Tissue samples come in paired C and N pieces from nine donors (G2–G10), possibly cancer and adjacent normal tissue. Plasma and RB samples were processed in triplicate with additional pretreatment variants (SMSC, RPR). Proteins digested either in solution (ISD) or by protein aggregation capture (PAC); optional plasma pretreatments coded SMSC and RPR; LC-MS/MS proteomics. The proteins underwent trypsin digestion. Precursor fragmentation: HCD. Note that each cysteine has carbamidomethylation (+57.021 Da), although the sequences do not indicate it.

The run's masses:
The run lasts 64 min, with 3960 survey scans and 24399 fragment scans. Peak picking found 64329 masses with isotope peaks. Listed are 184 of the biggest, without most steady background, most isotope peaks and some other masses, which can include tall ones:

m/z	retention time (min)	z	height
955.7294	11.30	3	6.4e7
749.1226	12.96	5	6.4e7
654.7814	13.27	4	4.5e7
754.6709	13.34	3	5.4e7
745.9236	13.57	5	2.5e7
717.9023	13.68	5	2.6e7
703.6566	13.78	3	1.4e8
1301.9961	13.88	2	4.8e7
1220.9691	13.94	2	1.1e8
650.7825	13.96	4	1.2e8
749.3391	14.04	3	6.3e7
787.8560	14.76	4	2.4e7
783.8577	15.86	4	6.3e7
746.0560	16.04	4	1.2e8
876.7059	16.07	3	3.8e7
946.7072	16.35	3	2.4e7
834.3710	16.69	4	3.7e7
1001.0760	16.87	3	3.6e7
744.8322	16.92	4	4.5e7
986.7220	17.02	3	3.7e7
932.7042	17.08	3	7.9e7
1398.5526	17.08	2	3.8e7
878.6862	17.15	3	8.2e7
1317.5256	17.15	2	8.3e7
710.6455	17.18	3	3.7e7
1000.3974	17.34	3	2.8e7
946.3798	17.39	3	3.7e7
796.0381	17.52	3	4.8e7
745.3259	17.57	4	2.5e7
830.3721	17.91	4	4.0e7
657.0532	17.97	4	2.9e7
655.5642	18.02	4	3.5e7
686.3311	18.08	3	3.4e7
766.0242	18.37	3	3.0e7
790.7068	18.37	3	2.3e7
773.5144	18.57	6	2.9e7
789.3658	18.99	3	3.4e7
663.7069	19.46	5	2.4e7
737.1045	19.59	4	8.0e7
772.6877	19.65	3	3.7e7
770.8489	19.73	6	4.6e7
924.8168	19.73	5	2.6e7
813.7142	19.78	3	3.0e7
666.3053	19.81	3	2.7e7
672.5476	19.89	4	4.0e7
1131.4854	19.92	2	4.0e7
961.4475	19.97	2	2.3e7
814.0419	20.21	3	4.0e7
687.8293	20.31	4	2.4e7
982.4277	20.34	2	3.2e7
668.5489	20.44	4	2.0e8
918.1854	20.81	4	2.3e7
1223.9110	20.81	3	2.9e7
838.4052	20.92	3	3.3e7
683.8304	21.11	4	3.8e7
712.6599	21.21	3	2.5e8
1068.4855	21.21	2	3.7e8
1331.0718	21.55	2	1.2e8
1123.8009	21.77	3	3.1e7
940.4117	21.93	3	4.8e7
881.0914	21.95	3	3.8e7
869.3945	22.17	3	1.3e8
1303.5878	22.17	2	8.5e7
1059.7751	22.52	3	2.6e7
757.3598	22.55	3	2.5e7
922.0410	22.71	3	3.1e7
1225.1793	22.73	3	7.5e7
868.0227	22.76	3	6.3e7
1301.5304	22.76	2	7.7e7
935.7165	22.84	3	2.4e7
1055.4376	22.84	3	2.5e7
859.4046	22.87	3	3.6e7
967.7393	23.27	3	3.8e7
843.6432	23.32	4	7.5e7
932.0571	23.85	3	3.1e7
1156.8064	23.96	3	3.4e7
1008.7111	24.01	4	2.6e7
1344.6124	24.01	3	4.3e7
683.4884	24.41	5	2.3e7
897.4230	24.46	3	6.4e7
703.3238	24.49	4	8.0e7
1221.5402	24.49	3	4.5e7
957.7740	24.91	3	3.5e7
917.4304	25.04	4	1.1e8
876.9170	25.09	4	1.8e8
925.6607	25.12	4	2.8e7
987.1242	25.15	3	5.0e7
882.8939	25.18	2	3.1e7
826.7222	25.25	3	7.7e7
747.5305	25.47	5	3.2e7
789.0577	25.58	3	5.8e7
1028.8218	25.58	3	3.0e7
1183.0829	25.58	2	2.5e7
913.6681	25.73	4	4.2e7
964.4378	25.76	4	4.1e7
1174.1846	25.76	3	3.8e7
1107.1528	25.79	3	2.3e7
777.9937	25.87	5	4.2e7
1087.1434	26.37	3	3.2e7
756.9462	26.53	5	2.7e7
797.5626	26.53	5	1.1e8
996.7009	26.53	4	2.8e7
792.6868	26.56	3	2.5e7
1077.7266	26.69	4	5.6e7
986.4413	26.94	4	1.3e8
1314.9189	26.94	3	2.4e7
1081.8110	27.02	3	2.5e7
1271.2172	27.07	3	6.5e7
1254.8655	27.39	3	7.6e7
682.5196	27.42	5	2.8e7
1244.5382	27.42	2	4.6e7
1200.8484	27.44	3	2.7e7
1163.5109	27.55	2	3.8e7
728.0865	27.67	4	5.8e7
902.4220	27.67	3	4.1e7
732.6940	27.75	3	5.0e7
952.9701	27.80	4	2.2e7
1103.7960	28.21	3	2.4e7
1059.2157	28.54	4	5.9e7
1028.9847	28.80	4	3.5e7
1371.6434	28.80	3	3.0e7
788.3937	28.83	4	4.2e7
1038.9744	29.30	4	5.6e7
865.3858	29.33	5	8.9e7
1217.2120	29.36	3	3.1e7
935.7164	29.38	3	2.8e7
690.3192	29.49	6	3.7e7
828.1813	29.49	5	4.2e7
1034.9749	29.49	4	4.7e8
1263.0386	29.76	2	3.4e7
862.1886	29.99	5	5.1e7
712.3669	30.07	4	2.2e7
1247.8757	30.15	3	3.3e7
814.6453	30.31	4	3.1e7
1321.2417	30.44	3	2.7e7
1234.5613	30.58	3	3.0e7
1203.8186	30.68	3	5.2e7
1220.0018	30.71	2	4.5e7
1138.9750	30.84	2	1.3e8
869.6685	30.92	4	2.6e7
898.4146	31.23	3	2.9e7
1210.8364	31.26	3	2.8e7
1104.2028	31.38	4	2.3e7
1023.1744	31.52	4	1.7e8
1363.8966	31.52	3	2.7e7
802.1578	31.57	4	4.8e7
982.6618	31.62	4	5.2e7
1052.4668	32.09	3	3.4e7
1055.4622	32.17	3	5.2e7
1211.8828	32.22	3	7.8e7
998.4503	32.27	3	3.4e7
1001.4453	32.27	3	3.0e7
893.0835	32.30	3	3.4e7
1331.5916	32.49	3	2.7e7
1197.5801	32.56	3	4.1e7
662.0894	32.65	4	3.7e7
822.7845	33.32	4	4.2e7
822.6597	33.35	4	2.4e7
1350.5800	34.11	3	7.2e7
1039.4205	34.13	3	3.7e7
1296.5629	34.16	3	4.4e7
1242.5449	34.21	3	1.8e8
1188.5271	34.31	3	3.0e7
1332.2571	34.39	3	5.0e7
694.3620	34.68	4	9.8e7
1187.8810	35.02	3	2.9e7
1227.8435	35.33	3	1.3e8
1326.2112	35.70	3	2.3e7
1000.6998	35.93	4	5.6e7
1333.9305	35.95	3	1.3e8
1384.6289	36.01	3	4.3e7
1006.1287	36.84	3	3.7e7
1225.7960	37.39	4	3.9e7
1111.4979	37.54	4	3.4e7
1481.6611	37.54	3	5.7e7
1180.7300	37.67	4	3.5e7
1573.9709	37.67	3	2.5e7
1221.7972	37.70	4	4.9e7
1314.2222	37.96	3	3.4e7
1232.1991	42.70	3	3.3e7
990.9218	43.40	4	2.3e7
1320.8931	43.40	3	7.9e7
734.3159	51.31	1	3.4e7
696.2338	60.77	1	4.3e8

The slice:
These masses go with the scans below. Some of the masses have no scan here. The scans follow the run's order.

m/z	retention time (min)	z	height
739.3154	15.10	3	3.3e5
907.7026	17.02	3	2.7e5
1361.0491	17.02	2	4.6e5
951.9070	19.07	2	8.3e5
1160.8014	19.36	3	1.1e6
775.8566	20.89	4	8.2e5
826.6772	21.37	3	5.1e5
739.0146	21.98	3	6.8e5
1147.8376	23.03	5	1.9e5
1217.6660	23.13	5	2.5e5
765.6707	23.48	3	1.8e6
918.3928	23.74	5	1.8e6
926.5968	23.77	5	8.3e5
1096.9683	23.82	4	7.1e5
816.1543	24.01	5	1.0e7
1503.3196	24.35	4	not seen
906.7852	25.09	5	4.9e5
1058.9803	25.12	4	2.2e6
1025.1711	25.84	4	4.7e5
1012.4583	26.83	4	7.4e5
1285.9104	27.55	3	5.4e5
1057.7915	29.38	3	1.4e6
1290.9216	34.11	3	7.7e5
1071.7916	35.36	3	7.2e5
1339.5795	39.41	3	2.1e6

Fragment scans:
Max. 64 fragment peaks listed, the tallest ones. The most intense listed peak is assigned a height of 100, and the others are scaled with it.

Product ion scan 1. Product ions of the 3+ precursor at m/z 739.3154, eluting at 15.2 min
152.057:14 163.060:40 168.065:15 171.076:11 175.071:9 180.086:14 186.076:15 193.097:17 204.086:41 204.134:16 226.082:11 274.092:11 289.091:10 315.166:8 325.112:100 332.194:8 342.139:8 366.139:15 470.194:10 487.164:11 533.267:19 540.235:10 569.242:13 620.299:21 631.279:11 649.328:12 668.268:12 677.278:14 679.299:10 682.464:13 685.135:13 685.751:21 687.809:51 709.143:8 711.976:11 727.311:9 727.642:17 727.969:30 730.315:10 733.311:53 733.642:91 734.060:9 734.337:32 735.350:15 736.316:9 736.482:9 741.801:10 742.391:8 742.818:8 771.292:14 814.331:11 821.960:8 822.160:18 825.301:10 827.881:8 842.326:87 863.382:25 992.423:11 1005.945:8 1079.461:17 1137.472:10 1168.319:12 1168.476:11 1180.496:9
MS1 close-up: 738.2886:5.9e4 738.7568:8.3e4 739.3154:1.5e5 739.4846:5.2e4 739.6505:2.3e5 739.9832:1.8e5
Matches:
  SSTDNHEAPPTSEENSSNQGK - 99%
Labelled peaks:
152.057 14 ?
163.060 40 ?
168.065 15 ?
171.076 11 ?
175.071 9 b2
180.086 14 ?
186.076 15 ?
193.097 17 ?
204.086 41 ?
204.134 16 y2
226.082 11 ?
274.092 11 ?
289.091 10 ?
315.166 8 y3-NH3
325.112 100 ?
332.194 8 y3
342.139 8 ?
366.139 15 ?
470.194 10 b9++
487.164 11 ?
533.267 19 y5
540.235 10 y10++
569.242 13 b11++
620.299 21 y6
631.279 11 ?
649.328 12 ?
668.268 12 b13-H2O++
677.278 14 b13++
679.299 10 y13-NH3++
682.464 13 ?
685.135 13 ?
685.751 21 ?
687.809 51 y13++
709.143 8 ?
711.976 11 ?
727.311 9 ?
727.642 17 ?
727.969 30 ?
730.315 10 ?
733.311 53 precursor-H2O+++
733.642 91 precursor-NH3+++
734.060 9 ?
734.337 32 y7
735.350 15 ?
736.316 9 ?
736.482 9 ?
741.801 10 b14++
742.391 8 ?
742.818 8 ?
771.292 14 b7
814.331 11 a8
821.960 8 ?
822.160 18 ?
825.301 10 b8-NH3
827.881 8 ?
842.326 87 b8
863.382 25 y8
992.423 11 y9
1005.945 8 ?
1079.461 17 y10
1137.472 10 b11
1168.319 12 ?
1168.476 11 ?
1180.496 9 y11

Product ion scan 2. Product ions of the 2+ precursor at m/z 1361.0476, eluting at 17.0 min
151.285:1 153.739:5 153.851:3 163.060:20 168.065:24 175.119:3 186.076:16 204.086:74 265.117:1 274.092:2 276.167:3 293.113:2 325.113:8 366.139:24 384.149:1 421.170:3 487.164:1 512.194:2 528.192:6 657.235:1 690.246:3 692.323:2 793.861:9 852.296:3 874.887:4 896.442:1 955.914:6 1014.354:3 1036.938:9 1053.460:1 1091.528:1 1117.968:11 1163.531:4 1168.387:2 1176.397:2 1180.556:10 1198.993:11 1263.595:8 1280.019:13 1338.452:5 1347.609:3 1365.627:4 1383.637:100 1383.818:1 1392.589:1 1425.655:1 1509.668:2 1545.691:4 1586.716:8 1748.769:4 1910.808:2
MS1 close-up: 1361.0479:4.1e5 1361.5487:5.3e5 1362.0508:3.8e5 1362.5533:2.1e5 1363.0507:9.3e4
Matches:
  YEQLQNETR with an N-glycan of about 1541 Da, composition not settled - 90%
Labelled peaks:
151.285 1 ?
153.739 5 ?
153.851 3 ?
163.060 20 ?
168.065 24 ox HexNAc-2H2O
175.119 3 y1
186.076 16 ox HexNAc-H2O
204.086 74 ox HexNAc
265.117 1 a2
274.092 2 ?
276.167 3 y2
293.113 2 b2
325.113 8 ?
366.139 24 ox HexHexNAc
384.149 1 ?
421.170 3 b3
487.164 1 ?
512.194 2 ?
528.192 6 ox Hex2HexNAc
657.235 1 ?
690.246 3 ?
692.323 2 Y1++
793.861 9 Y2++
852.296 3 ?
874.887 4 Y3++
896.442 1 ?
955.914 6 Y4++
1014.354 3 ?
1036.938 9 Y5++
1053.460 1 ?
1091.528 1 ?
1117.968 11 ?
1163.531 4 ?
1168.387 2 ?
1176.397 2 ?
1180.556 10 Y0
1198.993 11 ?
1263.595 8 ?
1280.019 13 ?
1338.452 5 ?
1347.609 3 ?
1365.627 4 ?
1383.637 100 Y1
1383.818 1 ?
1392.589 1 ?
1425.655 1 ?
1509.668 2 ?
1545.691 4 ?
1586.716 8 Y2
1748.769 4 Y3
1910.808 2 Y4

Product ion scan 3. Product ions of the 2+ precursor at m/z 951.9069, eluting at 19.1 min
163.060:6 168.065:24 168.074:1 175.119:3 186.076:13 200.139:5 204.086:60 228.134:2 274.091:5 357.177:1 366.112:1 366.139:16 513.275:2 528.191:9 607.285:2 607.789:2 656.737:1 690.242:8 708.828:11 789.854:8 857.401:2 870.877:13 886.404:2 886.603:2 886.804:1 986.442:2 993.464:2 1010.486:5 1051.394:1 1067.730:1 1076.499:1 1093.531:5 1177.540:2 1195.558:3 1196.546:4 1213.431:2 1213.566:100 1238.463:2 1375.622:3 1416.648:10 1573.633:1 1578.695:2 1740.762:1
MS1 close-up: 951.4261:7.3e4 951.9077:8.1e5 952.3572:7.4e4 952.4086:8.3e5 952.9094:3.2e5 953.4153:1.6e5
Matches:
  NIETN(HexNAc2Hex3)YTR - 90%
Labelled peaks:
163.060 6 ?
168.065 24 ox HexNAc-2H2O
168.074 1 ?
175.119 3 y1
186.076 13 ox HexNAc-H2O
200.139 5 a2
204.086 60 ox HexNAc
228.134 2 b2
274.091 5 ?
357.177 1 b3
366.112 1 ?
366.139 16 ox HexHexNAc
513.275 2 ?
528.191 9 ox Hex2HexNAc
607.285 2 Y1++
607.789 2 Y1++ M+1
656.737 1 ?
690.242 8 ?
708.828 11 Y2++
789.854 8 Y3++
857.401 2 ?
870.877 13 Y4++
886.404 2 ?
886.603 2 ?
886.804 1 ?
986.442 2 ?
993.464 2 ?
1010.486 5 Y0
1051.394 1 ?
1067.730 1 ?
1076.499 1 ?
1093.531 5 ?
1177.540 2 ?
1195.558 3 ?
1196.546 4 ?
1213.431 2 ?
1213.566 100 Y1
1238.463 2 ?
1375.622 3 ?
1416.648 10 Y2
1573.633 1 ?
1578.695 2 Y3
1740.762 1 Y4

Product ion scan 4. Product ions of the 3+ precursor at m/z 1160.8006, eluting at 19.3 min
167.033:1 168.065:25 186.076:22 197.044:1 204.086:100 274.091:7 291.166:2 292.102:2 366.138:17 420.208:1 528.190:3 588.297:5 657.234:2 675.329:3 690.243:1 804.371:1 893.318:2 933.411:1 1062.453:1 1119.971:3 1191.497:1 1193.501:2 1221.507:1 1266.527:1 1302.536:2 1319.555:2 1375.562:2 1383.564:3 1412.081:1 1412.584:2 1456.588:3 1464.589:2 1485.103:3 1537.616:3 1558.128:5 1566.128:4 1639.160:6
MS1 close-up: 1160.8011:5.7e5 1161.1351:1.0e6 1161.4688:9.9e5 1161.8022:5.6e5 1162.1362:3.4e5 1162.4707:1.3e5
Matches:
  ENGTDTVQEEEESPAEGSK with an N-glycan of about 1445 Da, composition not settled - 90%
Labelled peaks:
167.033 1 ?
168.065 25 ox HexNAc-2H2O
186.076 22 ox HexNAc-H2O
197.044 1 ?
204.086 100 ox HexNAc
274.091 7 ?
291.166 2 y3
292.102 2 ?
366.138 17 ox HexHexNAc
420.208 1 y4
528.190 3 ox Hex2HexNAc
588.297 5 y6
657.234 2 ?
675.329 3 y7
690.243 1 ?
804.371 1 y8
893.318 2 ?
933.411 1 y9
1062.453 1 y10
1119.971 3 Y1++
1191.497 1 y11
1193.501 2 ?
1221.507 1 Y2++
1266.527 1 ?
1302.536 2 y12-NH3
1319.555 2 y12
1375.562 2 ?
1383.564 3 Y4++
1412.081 1 ?
1412.584 2 ?
1456.588 3 ?
1464.589 2 Y5++
1485.103 3 ?
1537.616 3 ?
1558.128 5 ?
1566.128 4 ?
1639.160 6 ?

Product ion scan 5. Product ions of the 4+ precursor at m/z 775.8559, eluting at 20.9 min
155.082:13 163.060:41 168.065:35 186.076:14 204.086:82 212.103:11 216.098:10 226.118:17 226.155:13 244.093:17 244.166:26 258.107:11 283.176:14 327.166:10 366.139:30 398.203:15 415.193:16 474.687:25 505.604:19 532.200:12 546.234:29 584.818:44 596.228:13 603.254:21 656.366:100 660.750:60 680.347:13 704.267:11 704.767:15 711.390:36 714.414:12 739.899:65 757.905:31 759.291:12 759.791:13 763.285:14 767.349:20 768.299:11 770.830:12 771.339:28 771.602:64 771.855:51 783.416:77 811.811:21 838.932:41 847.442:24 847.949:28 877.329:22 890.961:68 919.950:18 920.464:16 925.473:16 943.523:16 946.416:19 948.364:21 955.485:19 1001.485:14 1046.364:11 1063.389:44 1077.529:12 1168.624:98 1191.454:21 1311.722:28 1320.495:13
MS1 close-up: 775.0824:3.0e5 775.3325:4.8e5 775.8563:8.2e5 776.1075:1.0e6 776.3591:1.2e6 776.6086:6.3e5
Matches:
  REEMGCNADQESQSGPGVPQTQGGEVKPK - 99%
Labelled peaks:
155.082 13 int. GP
163.060 41 ?
168.065 35 ?
186.076 14 ?
204.086 82 ?
212.103 11 int. GPG
216.098 10 int. SQ
226.118 17 int. PQ
226.155 13 y2-H2O
244.093 17 int. DQ
244.166 26 y2
258.107 11 int. QE
283.176 14 ?
327.166 10 int. PQT
366.139 30 ?
398.203 15 ?
415.193 16 b3
474.687 25 b8++
505.604 19 ?
532.200 12 b9++
546.234 29 b4
584.818 44 y11++
596.228 13 b10++
603.254 21 b5
656.366 100 ?
660.750 60 b11++
680.347 13 ?
704.267 11 b12++
704.767 15 b12++ M+1
711.390 36 y14++
714.414 12 y7
739.899 65 y15++
757.905 31 ?
759.291 12 b13-H2O++
759.791 13 b13-H2O++ M+1
763.285 14 b6
767.349 20 ?
768.299 11 b13++
770.830 12 ?
771.339 28 ?
771.602 64 precursor-NH3++++
771.855 51 precursor-NH3++++ M+1
783.416 77 y16++
811.811 21 b14++
838.932 41 y17-NH3++
847.442 24 y17++
847.949 28 y17++ M+1
877.329 22 b7
890.961 68 y18++
919.950 18 ?
920.464 16 ?
925.473 16 ?
943.523 16 y9
946.416 19 ?
948.364 21 b8
955.485 19 y19++
1001.485 14 ?
1046.364 11 b9-NH3
1063.389 44 b9
1077.529 12 ?
1168.624 98 y11
1191.454 21 b10
1311.722 28 ?
1320.495 13 b11

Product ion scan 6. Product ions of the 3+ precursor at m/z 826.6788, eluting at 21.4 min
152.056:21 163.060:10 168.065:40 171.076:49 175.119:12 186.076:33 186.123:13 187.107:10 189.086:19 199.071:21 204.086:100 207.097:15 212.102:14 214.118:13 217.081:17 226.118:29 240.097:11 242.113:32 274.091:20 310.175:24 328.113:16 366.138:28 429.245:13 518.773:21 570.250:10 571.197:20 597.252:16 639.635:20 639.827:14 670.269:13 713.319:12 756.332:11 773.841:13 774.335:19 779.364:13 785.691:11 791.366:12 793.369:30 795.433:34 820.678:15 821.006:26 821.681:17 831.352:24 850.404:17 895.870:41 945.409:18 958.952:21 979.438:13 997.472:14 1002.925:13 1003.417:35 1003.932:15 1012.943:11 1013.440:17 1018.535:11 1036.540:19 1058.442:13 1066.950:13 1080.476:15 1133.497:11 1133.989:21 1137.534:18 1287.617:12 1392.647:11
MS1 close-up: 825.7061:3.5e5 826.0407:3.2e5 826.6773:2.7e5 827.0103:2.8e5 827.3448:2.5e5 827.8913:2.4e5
Matches:
  ESEQDVEDSQNHTGEPVGDDYK - 99%
Labelled peaks:
152.056 21 ?
163.060 10 ?
168.065 40 ?
171.076 49 ?
175.119 12 ?
186.076 33 ?
186.123 13 ?
187.107 10 ?
189.086 19 a2
199.071 21 b2-H2O
204.086 100 ?
207.097 15 ?
212.102 14 ?
214.118 13 ?
217.081 17 b2
226.118 29 ?
240.097 11 ?
242.113 32 ?
274.091 20 ?
310.175 24 y2
328.113 16 b3-H2O
366.138 28 ?
429.245 13 ?
518.773 21 ?
570.250 10 ?
571.197 20 b5-H2O
597.252 16 y5
639.635 20 ?
639.827 14 ?
670.269 13 b6-H2O
713.319 12 ?
756.332 11 ?
773.841 13 y14++
774.335 19 ?
779.364 13 ?
785.691 11 ?
791.366 12 ?
793.369 30 y7
795.433 34 ?
820.678 15 precursor-H2O+++
821.006 26 precursor-NH3+++
821.681 17 ?
831.352 24 y15++
850.404 17 ?
895.870 41 y16++
945.409 18 y17++
958.952 21 ?
979.438 13 y9
997.472 14 ?
1002.925 13 y18++
1003.417 35 ?
1003.932 15 ?
1012.943 11 ?
1013.440 17 ?
1018.535 11 ?
1036.540 19 ?
1058.442 13 y19-NH3++
1066.950 13 y19++
1080.476 15 y10
1133.497 11 ?
1133.989 21 ?
1137.534 18 ?
1287.617 12 ?
1392.647 11 ?

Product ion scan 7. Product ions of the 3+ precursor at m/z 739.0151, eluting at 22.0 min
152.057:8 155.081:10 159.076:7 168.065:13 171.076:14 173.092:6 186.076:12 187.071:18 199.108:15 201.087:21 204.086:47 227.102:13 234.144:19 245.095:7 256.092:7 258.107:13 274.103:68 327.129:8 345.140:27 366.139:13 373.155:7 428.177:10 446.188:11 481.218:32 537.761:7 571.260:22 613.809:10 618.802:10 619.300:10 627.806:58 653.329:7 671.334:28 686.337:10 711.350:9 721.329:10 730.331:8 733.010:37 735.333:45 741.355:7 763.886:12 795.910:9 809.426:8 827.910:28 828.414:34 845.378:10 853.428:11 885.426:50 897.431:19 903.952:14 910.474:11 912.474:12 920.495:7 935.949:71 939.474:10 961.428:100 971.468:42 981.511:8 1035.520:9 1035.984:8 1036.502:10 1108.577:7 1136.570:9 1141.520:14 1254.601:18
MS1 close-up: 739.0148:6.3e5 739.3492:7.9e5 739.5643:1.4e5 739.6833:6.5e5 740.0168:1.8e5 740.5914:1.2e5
Matches:
  SGEATDGARPQALPEPM(ox)QESK - 99%
Labelled peaks:
152.057 8 ?
155.081 10 ?
159.076 7 int. GE-CO
168.065 13 ?
171.076 14 ?
173.092 6 y3-H2O++
186.076 12 ?
187.071 18 int. GE
199.108 15 int. PE-CO
201.087 21 int. EA
204.086 47 ?
227.102 13 int. PE
234.144 19 y2
245.095 7 int. PM(ox)
256.092 7 b3-H2O
258.107 13 int. QE
274.103 68 b3
327.129 8 b4-H2O
345.140 27 b4
366.139 13 ?
373.155 7 int. PM(ox)Q
428.177 10 b5-H2O
446.188 11 b5
481.218 32 y8++
537.761 7 y9++
571.260 22 b12++
613.809 10 ?
618.802 10 b13-H2O++
619.300 10 b13-H2O++ M+1
627.806 58 b13++
653.329 7 ?
671.334 28 y6-CH4SO
686.337 10 ?
711.350 9 ?
721.329 10 ?
730.331 8 ?
733.010 37 precursor-H2O+++
735.333 45 y6
741.355 7 ?
763.886 12 y13++
795.910 9 y15-CH4SO++
809.426 8 ?
827.910 28 y15++
828.414 34 y15++ M+1
845.378 10 b9
853.428 11 y16-CH4SO++
885.426 50 y16++
897.431 19 y8-CH4SO
903.952 14 y17-CH4SO++
910.474 11 ?
912.474 12 ?
920.495 7 ?
935.949 71 y17++
939.474 10 y18-CH4SO++
961.428 100 y8
971.468 42 y18++
981.511 8 ?
1035.520 9 ?
1035.984 8 y19++
1036.502 10 ?
1108.577 7 ?
1136.570 9 ?
1141.520 14 b12
1254.601 18 b13

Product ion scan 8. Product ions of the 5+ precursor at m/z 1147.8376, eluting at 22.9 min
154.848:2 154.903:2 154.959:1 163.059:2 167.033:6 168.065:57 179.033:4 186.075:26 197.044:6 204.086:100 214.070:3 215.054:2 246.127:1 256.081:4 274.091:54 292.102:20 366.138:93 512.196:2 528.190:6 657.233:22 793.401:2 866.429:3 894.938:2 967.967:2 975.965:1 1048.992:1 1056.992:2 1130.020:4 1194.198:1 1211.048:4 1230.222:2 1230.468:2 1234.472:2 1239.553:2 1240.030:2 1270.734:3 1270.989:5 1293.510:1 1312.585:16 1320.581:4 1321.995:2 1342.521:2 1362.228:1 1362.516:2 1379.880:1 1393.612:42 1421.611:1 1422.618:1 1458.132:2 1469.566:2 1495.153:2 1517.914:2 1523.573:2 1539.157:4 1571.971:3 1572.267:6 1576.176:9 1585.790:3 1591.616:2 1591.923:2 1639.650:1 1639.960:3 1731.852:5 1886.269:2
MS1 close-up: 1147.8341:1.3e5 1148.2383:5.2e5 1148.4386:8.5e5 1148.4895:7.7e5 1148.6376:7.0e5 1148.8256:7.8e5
Matches: no confident match

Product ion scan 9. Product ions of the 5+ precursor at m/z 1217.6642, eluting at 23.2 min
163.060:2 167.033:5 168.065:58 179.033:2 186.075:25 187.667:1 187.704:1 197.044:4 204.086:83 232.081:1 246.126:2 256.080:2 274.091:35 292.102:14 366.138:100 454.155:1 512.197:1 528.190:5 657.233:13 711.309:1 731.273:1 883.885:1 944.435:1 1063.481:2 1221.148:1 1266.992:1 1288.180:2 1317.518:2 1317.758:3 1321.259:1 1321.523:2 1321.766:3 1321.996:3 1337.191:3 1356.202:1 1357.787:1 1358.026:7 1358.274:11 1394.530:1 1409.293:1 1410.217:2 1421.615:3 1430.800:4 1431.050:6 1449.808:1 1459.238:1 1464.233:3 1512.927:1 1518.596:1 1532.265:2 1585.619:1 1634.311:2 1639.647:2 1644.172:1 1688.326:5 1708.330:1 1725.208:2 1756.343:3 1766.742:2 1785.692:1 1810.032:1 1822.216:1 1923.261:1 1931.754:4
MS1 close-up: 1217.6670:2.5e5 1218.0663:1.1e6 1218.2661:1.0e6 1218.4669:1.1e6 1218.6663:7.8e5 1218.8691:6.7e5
Matches: no reliable match

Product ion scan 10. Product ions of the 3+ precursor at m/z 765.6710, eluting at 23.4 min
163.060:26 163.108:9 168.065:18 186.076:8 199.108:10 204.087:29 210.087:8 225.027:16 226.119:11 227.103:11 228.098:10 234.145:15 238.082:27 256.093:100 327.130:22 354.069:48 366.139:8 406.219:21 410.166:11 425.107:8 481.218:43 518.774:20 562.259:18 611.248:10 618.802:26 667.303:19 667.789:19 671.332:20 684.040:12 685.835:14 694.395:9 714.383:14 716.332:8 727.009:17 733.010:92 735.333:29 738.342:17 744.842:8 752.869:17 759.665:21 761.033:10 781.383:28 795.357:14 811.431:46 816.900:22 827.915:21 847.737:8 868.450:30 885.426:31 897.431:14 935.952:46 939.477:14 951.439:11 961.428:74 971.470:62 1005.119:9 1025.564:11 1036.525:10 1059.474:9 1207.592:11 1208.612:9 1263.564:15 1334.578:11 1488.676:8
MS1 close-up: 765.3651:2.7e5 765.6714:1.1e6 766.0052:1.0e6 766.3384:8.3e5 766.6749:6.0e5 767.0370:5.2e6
Compared with scan 7, this peptide measures about 79.97 Da heavier. Recurring here: scan 7's y2, y6, y8, y8++, y15++, y16++, y17++ and y18++. Moved by the same mass, divided by the ion's charge: that scan's b3 to 354.069, b4 to 425.107, b12++ to 611.248, b13 to 1334.578, b13++ to 667.789.
Matches:
  S(ph)GEATDGARPQALPEPM(ox)QESK - 80%
  S(ph)GEATDGARPQALPEP(ox)MQESK - 20%
The peaks do not settle the modification site.
Labelled peaks (top candidate):
163.060 26 ?
163.108 9 ?
168.065 18 ?
186.076 8 ?
199.108 10 int. PE-CO
204.087 29 ?
210.087 8 ?
225.027 16 b2
226.119 11 int. PQ
227.103 11 int. PE
228.098 10 ?
234.145 15 y2
238.082 27 ?
256.093 100 b3-H3PO4
327.130 22 b4-H3PO4
354.069 48 b3
366.139 8 ?
406.219 21 ?
410.166 11 ?
425.107 8 b4
481.218 43 y8++
518.774 20 ?
562.259 18 b12-H3PO4++
611.248 10 b12++
618.802 26 b13-H3PO4++
667.303 19 ?
667.789 19 b13++
671.332 20 y6-CH4SO
684.040 12 ?
685.835 14 y12++
694.395 9 ?
714.383 14 ?
716.332 8 ?
727.009 17 ?
733.010 92 precursor-H3PO4+++
735.333 29 y6
738.342 17 ?
744.842 8 ?
752.869 17 ?
759.665 21 precursor-H2O+++
761.033 10 ?
781.383 28 ?
795.357 14 ?
811.431 46 ?
816.900 22 ?
827.915 21 y15++
847.737 8 ?
868.450 30 ?
885.426 31 y16++
897.431 14 y8-CH4SO
935.952 46 y17++
939.477 14 y18-CH4SO++
951.439 11 ?
961.428 74 y8
971.470 62 y18++
1005.119 9 ?
1025.564 11 ?
1036.525 10 ?
1059.474 9 ?
1207.592 11 ?
1208.612 9 ?
1263.564 15 ?
1334.578 11 b13
1488.676 8 ?

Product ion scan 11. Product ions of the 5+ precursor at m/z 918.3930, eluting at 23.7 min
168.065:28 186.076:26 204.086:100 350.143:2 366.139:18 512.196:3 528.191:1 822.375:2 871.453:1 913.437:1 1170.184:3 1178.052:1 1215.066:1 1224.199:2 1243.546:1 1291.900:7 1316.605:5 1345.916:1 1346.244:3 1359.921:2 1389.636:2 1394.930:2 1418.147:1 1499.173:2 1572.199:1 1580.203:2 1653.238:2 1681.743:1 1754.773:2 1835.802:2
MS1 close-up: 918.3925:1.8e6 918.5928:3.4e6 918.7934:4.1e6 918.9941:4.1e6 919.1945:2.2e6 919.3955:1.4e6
Matches: none found

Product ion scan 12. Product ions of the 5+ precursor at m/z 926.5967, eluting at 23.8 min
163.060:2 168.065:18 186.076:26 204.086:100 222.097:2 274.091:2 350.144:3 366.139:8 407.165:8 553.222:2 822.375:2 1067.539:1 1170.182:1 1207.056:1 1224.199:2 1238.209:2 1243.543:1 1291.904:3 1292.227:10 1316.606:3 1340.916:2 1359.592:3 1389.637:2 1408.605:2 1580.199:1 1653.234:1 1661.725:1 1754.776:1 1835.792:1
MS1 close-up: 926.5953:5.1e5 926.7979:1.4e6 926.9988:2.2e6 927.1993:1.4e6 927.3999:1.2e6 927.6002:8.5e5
Matches: not identified

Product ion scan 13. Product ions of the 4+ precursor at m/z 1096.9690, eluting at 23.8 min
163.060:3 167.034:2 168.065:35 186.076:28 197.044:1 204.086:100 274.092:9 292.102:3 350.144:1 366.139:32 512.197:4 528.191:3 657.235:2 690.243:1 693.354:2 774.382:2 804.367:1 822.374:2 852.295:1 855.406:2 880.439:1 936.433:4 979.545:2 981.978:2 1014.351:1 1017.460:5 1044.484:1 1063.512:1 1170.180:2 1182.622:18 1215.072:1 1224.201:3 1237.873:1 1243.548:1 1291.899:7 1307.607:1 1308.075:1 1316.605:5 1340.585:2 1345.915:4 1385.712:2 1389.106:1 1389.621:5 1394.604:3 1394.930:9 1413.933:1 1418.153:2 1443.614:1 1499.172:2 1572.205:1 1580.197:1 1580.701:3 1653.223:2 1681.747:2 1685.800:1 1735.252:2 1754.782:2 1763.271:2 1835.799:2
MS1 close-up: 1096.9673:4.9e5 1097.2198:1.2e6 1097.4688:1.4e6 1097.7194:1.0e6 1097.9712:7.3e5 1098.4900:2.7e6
Matches: no confident match

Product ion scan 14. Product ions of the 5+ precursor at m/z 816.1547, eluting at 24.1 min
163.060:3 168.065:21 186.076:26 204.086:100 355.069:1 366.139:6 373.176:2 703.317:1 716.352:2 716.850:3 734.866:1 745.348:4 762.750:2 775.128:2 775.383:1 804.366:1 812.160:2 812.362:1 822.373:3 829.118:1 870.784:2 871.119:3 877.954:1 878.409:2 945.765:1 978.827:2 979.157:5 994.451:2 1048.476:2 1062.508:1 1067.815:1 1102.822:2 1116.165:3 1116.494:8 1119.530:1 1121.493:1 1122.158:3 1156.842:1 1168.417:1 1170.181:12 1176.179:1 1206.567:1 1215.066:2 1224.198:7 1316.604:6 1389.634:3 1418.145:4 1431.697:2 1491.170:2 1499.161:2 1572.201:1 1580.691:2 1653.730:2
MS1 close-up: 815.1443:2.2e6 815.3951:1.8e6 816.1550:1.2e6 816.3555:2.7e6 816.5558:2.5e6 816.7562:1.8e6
Matches: not identified

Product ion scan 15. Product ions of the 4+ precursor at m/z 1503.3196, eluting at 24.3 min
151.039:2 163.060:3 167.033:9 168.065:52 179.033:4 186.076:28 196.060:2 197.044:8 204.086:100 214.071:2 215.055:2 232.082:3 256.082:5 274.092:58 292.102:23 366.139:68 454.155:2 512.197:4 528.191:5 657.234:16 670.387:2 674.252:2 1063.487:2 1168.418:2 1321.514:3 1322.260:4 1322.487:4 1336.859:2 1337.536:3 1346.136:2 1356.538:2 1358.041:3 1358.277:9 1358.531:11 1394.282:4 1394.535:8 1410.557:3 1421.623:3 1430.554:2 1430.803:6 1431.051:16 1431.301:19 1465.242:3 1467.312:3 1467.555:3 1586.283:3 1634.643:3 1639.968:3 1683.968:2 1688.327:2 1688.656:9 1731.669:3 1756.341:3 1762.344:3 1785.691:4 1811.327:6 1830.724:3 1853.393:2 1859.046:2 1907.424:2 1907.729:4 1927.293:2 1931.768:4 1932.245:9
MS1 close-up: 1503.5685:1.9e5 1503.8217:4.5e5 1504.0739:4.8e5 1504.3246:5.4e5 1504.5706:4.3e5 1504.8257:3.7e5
Matches: no confident match

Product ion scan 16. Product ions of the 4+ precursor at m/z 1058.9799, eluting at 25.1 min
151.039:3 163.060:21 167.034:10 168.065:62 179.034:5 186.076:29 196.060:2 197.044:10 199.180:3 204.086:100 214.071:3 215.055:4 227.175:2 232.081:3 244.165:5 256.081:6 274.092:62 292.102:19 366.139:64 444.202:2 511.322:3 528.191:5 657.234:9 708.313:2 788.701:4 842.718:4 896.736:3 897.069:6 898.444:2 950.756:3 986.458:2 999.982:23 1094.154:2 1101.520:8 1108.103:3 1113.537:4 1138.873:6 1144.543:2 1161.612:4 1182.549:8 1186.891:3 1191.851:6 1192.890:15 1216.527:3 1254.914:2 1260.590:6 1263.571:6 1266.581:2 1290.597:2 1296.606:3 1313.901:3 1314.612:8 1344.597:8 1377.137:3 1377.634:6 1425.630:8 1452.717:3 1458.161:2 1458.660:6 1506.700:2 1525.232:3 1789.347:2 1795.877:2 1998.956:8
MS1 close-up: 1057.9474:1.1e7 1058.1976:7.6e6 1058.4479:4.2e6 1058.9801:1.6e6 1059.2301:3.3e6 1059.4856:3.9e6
Matches: no peptide assigned

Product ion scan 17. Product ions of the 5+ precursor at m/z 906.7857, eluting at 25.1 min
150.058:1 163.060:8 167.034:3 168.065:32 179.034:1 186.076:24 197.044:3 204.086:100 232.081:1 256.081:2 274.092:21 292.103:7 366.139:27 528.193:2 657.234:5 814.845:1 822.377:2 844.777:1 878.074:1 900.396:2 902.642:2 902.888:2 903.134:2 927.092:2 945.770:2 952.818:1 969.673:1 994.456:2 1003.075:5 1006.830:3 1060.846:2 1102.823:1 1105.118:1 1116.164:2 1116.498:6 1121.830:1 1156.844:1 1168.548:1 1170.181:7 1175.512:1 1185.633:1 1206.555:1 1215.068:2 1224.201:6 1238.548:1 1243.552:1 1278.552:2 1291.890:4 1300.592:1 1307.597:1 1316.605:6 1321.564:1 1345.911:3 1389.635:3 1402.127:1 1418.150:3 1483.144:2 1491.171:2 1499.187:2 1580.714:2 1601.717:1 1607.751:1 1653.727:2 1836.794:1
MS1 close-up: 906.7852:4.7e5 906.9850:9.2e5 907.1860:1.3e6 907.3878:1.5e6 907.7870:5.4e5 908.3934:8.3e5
Matches: no confident match

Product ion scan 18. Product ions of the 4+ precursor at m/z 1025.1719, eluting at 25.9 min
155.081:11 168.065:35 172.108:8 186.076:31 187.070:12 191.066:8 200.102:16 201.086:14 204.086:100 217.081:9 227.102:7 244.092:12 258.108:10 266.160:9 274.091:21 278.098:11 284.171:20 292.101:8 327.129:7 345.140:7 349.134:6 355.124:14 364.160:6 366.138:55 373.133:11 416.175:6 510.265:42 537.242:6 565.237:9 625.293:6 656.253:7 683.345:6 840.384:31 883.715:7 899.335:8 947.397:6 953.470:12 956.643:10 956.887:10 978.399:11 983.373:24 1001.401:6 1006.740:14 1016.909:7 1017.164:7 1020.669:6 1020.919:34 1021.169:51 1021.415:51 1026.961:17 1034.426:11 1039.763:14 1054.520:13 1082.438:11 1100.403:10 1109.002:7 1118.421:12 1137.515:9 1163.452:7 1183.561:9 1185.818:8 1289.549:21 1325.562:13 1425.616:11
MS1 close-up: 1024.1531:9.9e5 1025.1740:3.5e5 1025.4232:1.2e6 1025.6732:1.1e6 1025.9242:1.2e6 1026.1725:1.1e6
Matches:
  QASEQENEDSMAEAPESNHPEDQETMETISQDPEHK - 90%
Labelled peaks:
155.081 11 ?
168.065 35 ?
172.108 8 a2
186.076 31 ?
187.070 12 ?
191.066 8 ?
200.102 16 b2
201.086 14 ?
204.086 100 ?
217.081 9 ?
227.102 7 ?
244.092 12 ?
258.108 10 ?
266.160 9 y2-H2O
274.091 21 ?
278.098 11 ?
284.171 20 y2
292.101 8 ?
327.129 7 int. SEQ-H2O
345.140 7 int. SEQ
349.134 6 ?
355.124 14 int. ENE-H2O
364.160 6 int. HPE
366.138 55 ?
373.133 11 int. ENE
416.175 6 b4
510.265 42 y4
537.242 6 ?
565.237 9 int. PESNH
625.293 6 y5
656.253 7 b6-NH3
683.345 6 ?
840.384 31 y7
883.715 7 y23+++
899.335 8 b8-NH3
947.397 6 ?
953.470 12 y8
956.643 10 ?
956.887 10 ?
978.399 11 ?
983.373 24 ?
1001.401 6 ?
1006.740 14 ?
1016.909 7 ?
1017.164 7 ?
1020.669 6 precursor-H2O++++
1020.919 34 precursor-NH3++++
1021.169 51 precursor-NH3++++ M+1
1021.415 51 precursor-NH3++++ M+2
1026.961 17 ?
1034.426 11 ?
1039.763 14 ?
1054.520 13 y9
1082.438 11 b20-H2O++
1100.403 10 b10-H2O
1109.002 7 ?
1118.421 12 b10
1137.515 9 ?
1163.452 7 ?
1183.561 9 y10
1185.818 8 ?
1289.549 21 y22++
1325.562 13 ?
1425.616 11 ?

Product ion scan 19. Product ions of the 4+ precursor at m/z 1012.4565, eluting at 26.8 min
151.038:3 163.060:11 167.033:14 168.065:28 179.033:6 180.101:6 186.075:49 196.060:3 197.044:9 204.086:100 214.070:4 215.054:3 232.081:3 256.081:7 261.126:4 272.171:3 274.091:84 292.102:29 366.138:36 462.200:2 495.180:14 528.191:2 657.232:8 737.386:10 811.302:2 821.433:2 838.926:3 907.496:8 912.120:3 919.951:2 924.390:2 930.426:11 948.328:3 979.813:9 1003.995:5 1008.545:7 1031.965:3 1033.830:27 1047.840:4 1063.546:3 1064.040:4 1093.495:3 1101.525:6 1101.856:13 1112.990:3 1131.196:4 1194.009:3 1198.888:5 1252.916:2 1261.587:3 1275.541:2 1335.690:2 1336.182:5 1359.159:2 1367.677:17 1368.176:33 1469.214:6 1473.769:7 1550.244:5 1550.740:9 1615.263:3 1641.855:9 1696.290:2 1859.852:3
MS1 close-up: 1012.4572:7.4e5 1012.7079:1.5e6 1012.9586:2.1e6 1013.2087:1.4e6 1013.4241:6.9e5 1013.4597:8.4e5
Matches: unidentified

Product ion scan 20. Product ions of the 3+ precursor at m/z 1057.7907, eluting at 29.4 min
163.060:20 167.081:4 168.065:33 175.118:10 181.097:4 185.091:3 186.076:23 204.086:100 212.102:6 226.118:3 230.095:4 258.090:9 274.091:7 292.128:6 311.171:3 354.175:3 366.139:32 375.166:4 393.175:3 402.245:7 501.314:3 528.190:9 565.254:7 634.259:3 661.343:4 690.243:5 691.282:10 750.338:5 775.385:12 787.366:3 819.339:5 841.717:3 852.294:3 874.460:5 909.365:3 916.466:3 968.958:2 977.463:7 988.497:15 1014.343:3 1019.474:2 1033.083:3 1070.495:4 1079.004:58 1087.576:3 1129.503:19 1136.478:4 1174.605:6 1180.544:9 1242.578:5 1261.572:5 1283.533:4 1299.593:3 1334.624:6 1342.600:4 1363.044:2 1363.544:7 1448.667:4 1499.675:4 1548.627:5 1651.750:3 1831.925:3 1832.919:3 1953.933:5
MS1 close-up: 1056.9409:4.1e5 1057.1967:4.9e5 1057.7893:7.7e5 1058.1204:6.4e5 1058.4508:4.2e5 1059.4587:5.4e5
Matches:
  YQTLNCSVNVNCVNIR plus an N-glycan near 1216 Da; its composition is open, taking the precursor as the M+1 isotope peak - 90%
Labelled peaks:
163.060 20 ?
167.081 4 ?
168.065 33 ox HexNAc-2H2O
175.118 10 y1
181.097 4 ?
185.091 3 ?
186.076 23 ox HexNAc-H2O
204.086 100 ox HexNAc
212.102 6 ?
226.118 3 ?
230.095 4 ?
258.090 9 ?
274.091 7 ?
292.128 6 b2
311.171 3 ?
354.175 3 ?
366.139 32 ox HexHexNAc
375.166 4 b3-H2O
393.175 3 b3
402.245 7 y3
501.314 3 y4
528.190 9 ox Hex2HexNAc
565.254 7 ?
634.259 3 ?
661.343 4 y5
690.243 5 ?
691.282 10 ?
750.338 5 ?
775.385 12 y6
787.366 3 Y2+++
819.339 5 ?
841.717 3 ?
852.294 3 ?
874.460 5 y7
909.365 3 ?
916.466 3 ?
968.958 2 ?
977.463 7 Y0++
988.497 15 y8
1014.343 3 ?
1019.474 2 ?
1033.083 3 ?
1070.495 4 ?
1079.004 58 Y1++
1087.576 3 ?
1129.503 19 ?
1136.478 4 ?
1174.605 6 y10
1180.544 9 Y2++
1242.578 5 ?
1261.572 5 Y3++
1283.533 4 ?
1299.593 3 ?
1334.624 6 y11
1342.600 4 Y4++
1363.044 2 ?
1363.544 7 ?
1448.667 4 y12
1499.675 4 ?
1548.627 5 ?
1651.750 3 ?
1831.925 3 ?
1832.919 3 ?
1953.933 5 Y0

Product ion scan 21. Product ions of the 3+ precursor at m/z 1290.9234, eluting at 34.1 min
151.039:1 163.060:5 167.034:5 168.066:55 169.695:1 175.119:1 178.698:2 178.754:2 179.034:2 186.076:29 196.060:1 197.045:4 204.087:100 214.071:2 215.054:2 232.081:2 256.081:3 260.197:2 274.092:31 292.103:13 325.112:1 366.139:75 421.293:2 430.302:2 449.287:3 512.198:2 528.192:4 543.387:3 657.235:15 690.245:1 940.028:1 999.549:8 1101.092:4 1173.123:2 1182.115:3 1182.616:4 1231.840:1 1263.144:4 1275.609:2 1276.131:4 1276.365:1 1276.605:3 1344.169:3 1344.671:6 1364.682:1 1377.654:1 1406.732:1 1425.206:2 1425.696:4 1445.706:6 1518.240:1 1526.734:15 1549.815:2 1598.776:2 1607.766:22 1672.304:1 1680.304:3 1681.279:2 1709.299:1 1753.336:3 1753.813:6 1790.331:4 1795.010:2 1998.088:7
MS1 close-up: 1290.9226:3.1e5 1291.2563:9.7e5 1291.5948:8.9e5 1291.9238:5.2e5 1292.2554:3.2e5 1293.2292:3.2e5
Matches:
  VVLHPNYSQVDIGLIK plus an N-glycan near 2076 Da; its composition is open - 90%
Labelled peaks:
151.039 1 ?
163.060 5 ?
167.034 5 ?
168.066 55 ox HexNAc-2H2O
169.695 1 ?
175.119 1 ?
178.698 2 ?
178.754 2 ?
179.034 2 ?
186.076 29 ox HexNAc-H2O
196.060 1 ?
197.045 4 ?
204.087 100 ox HexNAc
214.071 2 ?
215.054 2 ?
232.081 2 ?
256.081 3 ?
260.197 2 y2
274.092 31 ox NeuAc-H2O
292.103 13 ox NeuAc
325.112 1 ?
366.139 75 ox HexHexNAc
421.293 2 a4
430.302 2 y4
449.287 3 b4
512.198 2 ?
528.192 4 ox Hex2HexNAc
543.387 3 y5
657.235 15 ox HexHexNAcNeuAc
690.245 1 ?
940.028 1 ?
999.549 8 Y1++
1101.092 4 Y2++
1173.123 2 ?
1182.115 3 Y3++
1182.616 4 Y3++ M+1
1231.840 1 ?
1263.144 4 Y4++
1275.609 2 ?
1276.131 4 ?
1276.365 1 ?
1276.605 3 ?
1344.169 3 Y5++
1344.671 6 Y5++ M+1
1364.682 1 ?
1377.654 1 ?
1406.732 1 ?
1425.206 2 ?
1425.696 4 ?
1445.706 6 ?
1518.240 1 ?
1526.734 15 ?
1549.815 2 ?
1598.776 2 ?
1607.766 22 ?
1672.304 1 ?
1680.304 3 ?
1681.279 2 ?
1709.299 1 ?
1753.336 3 ?
1753.813 6 ?
1790.331 4 ?
1795.010 2 Y0
1998.088 7 Y1

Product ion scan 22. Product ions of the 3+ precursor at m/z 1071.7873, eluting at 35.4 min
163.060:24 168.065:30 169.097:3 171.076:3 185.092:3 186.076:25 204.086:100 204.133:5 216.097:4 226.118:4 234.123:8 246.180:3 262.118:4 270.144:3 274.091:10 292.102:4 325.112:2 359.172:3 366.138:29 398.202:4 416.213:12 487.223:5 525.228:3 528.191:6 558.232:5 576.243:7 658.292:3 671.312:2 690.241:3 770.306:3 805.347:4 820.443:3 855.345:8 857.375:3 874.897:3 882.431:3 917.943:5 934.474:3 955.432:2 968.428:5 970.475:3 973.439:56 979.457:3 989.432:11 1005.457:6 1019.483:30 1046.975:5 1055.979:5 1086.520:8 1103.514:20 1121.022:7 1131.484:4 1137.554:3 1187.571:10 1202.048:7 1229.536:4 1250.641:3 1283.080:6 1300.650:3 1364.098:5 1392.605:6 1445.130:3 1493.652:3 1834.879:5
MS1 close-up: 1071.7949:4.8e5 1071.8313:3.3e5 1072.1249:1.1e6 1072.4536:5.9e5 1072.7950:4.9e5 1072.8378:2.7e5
Matches: not identified

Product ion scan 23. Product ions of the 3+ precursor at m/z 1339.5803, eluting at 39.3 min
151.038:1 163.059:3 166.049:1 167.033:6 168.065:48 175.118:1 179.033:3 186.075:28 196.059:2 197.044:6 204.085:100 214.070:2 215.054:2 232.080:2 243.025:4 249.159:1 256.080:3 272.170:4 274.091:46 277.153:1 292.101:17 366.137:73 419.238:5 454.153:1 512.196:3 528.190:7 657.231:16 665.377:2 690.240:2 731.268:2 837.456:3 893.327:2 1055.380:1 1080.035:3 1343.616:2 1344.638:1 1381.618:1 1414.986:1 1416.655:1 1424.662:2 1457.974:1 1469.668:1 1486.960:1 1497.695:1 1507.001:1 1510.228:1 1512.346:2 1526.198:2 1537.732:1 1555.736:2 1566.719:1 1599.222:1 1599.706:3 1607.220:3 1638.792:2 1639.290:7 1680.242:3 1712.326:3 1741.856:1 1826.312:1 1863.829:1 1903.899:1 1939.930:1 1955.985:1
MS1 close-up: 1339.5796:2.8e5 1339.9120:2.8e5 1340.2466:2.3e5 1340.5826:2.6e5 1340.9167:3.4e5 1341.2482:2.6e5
Matches:
  IYVLDGTQN(HexNAc4Hex5Fuc1NeuAc1)DTAFVFPR as its M+1 isotope - 90%
Labelled peaks:
151.038 1 ?
163.059 3 ?
166.049 1 ?
167.033 6 ?
168.065 48 ox HexNAc-2H2O
175.118 1 y1
179.033 3 ?
186.075 28 ox HexNAc-H2O
196.059 2 ?
197.044 6 ?
204.085 100 ox HexNAc
214.070 2 ?
215.054 2 ?
232.080 2 ?
243.025 4 ?
249.159 1 a2
256.080 3 ?
272.170 4 y2
274.091 46 ox NeuAc-H2O
277.153 1 b2
292.101 17 ox NeuAc
366.137 73 ox HexHexNAc
419.238 5 y3
454.153 1 ?
512.196 3 ox HexHexNAcFuc
528.190 7 ox Hex2HexNAc
657.231 16 ox HexHexNAcNeuAc
665.377 2 y5
690.240 2 ?
731.268 2 ?
837.456 3 y7
893.327 2 ?
1055.380 1 ?
1080.035 3 Y1++
1343.616 2 Y4++
1344.638 1 ?
1381.618 1 ?
1414.986 1 ?
1416.655 1 ?
1424.662 2 ?
1457.974 1 ?
1469.668 1 ?
1486.960 1 ?
1497.695 1 ?
1507.001 1 ?
1510.228 1 ?
1512.346 2 ?
1526.198 2 ?
1537.732 1 b14
1555.736 2 ?
1566.719 1 ?
1599.222 1 ?
1599.706 3 ?
1607.220 3 ?
1638.792 2 ?
1639.290 7 ?
1680.242 3 ?
1712.326 3 ?
1741.856 1 ?
1826.312 1 ?
1863.829 1 ?
1903.899 1 ?
1939.930 1 ?
1955.985 1 Y0

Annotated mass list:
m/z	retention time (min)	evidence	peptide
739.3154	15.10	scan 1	SSTDNHEAPPTSEENSSNQGK
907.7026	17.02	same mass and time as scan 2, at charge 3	YEQLQNETR with an N-glycan of about 1541 Da, composition not settled
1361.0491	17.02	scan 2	YEQLQNETR, glycosylated (about 1541 Da of glycan, composition uncertain)
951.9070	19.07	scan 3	NIETN(HexNAc2Hex3)YTR
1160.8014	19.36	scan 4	ENGTDTVQEEEESPAEGSK carrying about 1445 Da of N-glycan of unsettled composition
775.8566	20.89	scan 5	REEMGCNADQESQSGPGVPQTQGGEVKPK
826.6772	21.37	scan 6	ESEQDVEDSQNHTGEPVGDDYK
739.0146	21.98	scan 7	SGEATDGARPQALPEPM(ox)QESK
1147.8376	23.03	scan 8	no label
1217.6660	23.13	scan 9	no label
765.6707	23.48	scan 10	S(ph)GEATDGARPQALPEPM(ox)QESK (site uncertain)
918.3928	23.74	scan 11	no label
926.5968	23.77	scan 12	no label
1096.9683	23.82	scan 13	no label
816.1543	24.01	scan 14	no label
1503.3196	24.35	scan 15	no label
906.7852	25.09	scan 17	no label
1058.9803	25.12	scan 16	no label
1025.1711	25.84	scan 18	QASEQENEDSMAEAPESNHPEDQETMETISQDPEHK
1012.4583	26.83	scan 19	no label
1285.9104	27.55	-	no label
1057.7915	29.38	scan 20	YQTLNCSVNVNCVNIR with an N-glycan of about 1216 Da, composition not settled, taking the precursor as the M+1 isotope peak
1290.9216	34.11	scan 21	VVLHPNYSQVDIGLIK plus an N-glycan near 2076 Da; its composition is open
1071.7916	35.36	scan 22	no label
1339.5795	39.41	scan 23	IYVLDGTQN(HexNAc4Hex5Fuc1NeuAc1)DTAFVFPR as its M+1 isotope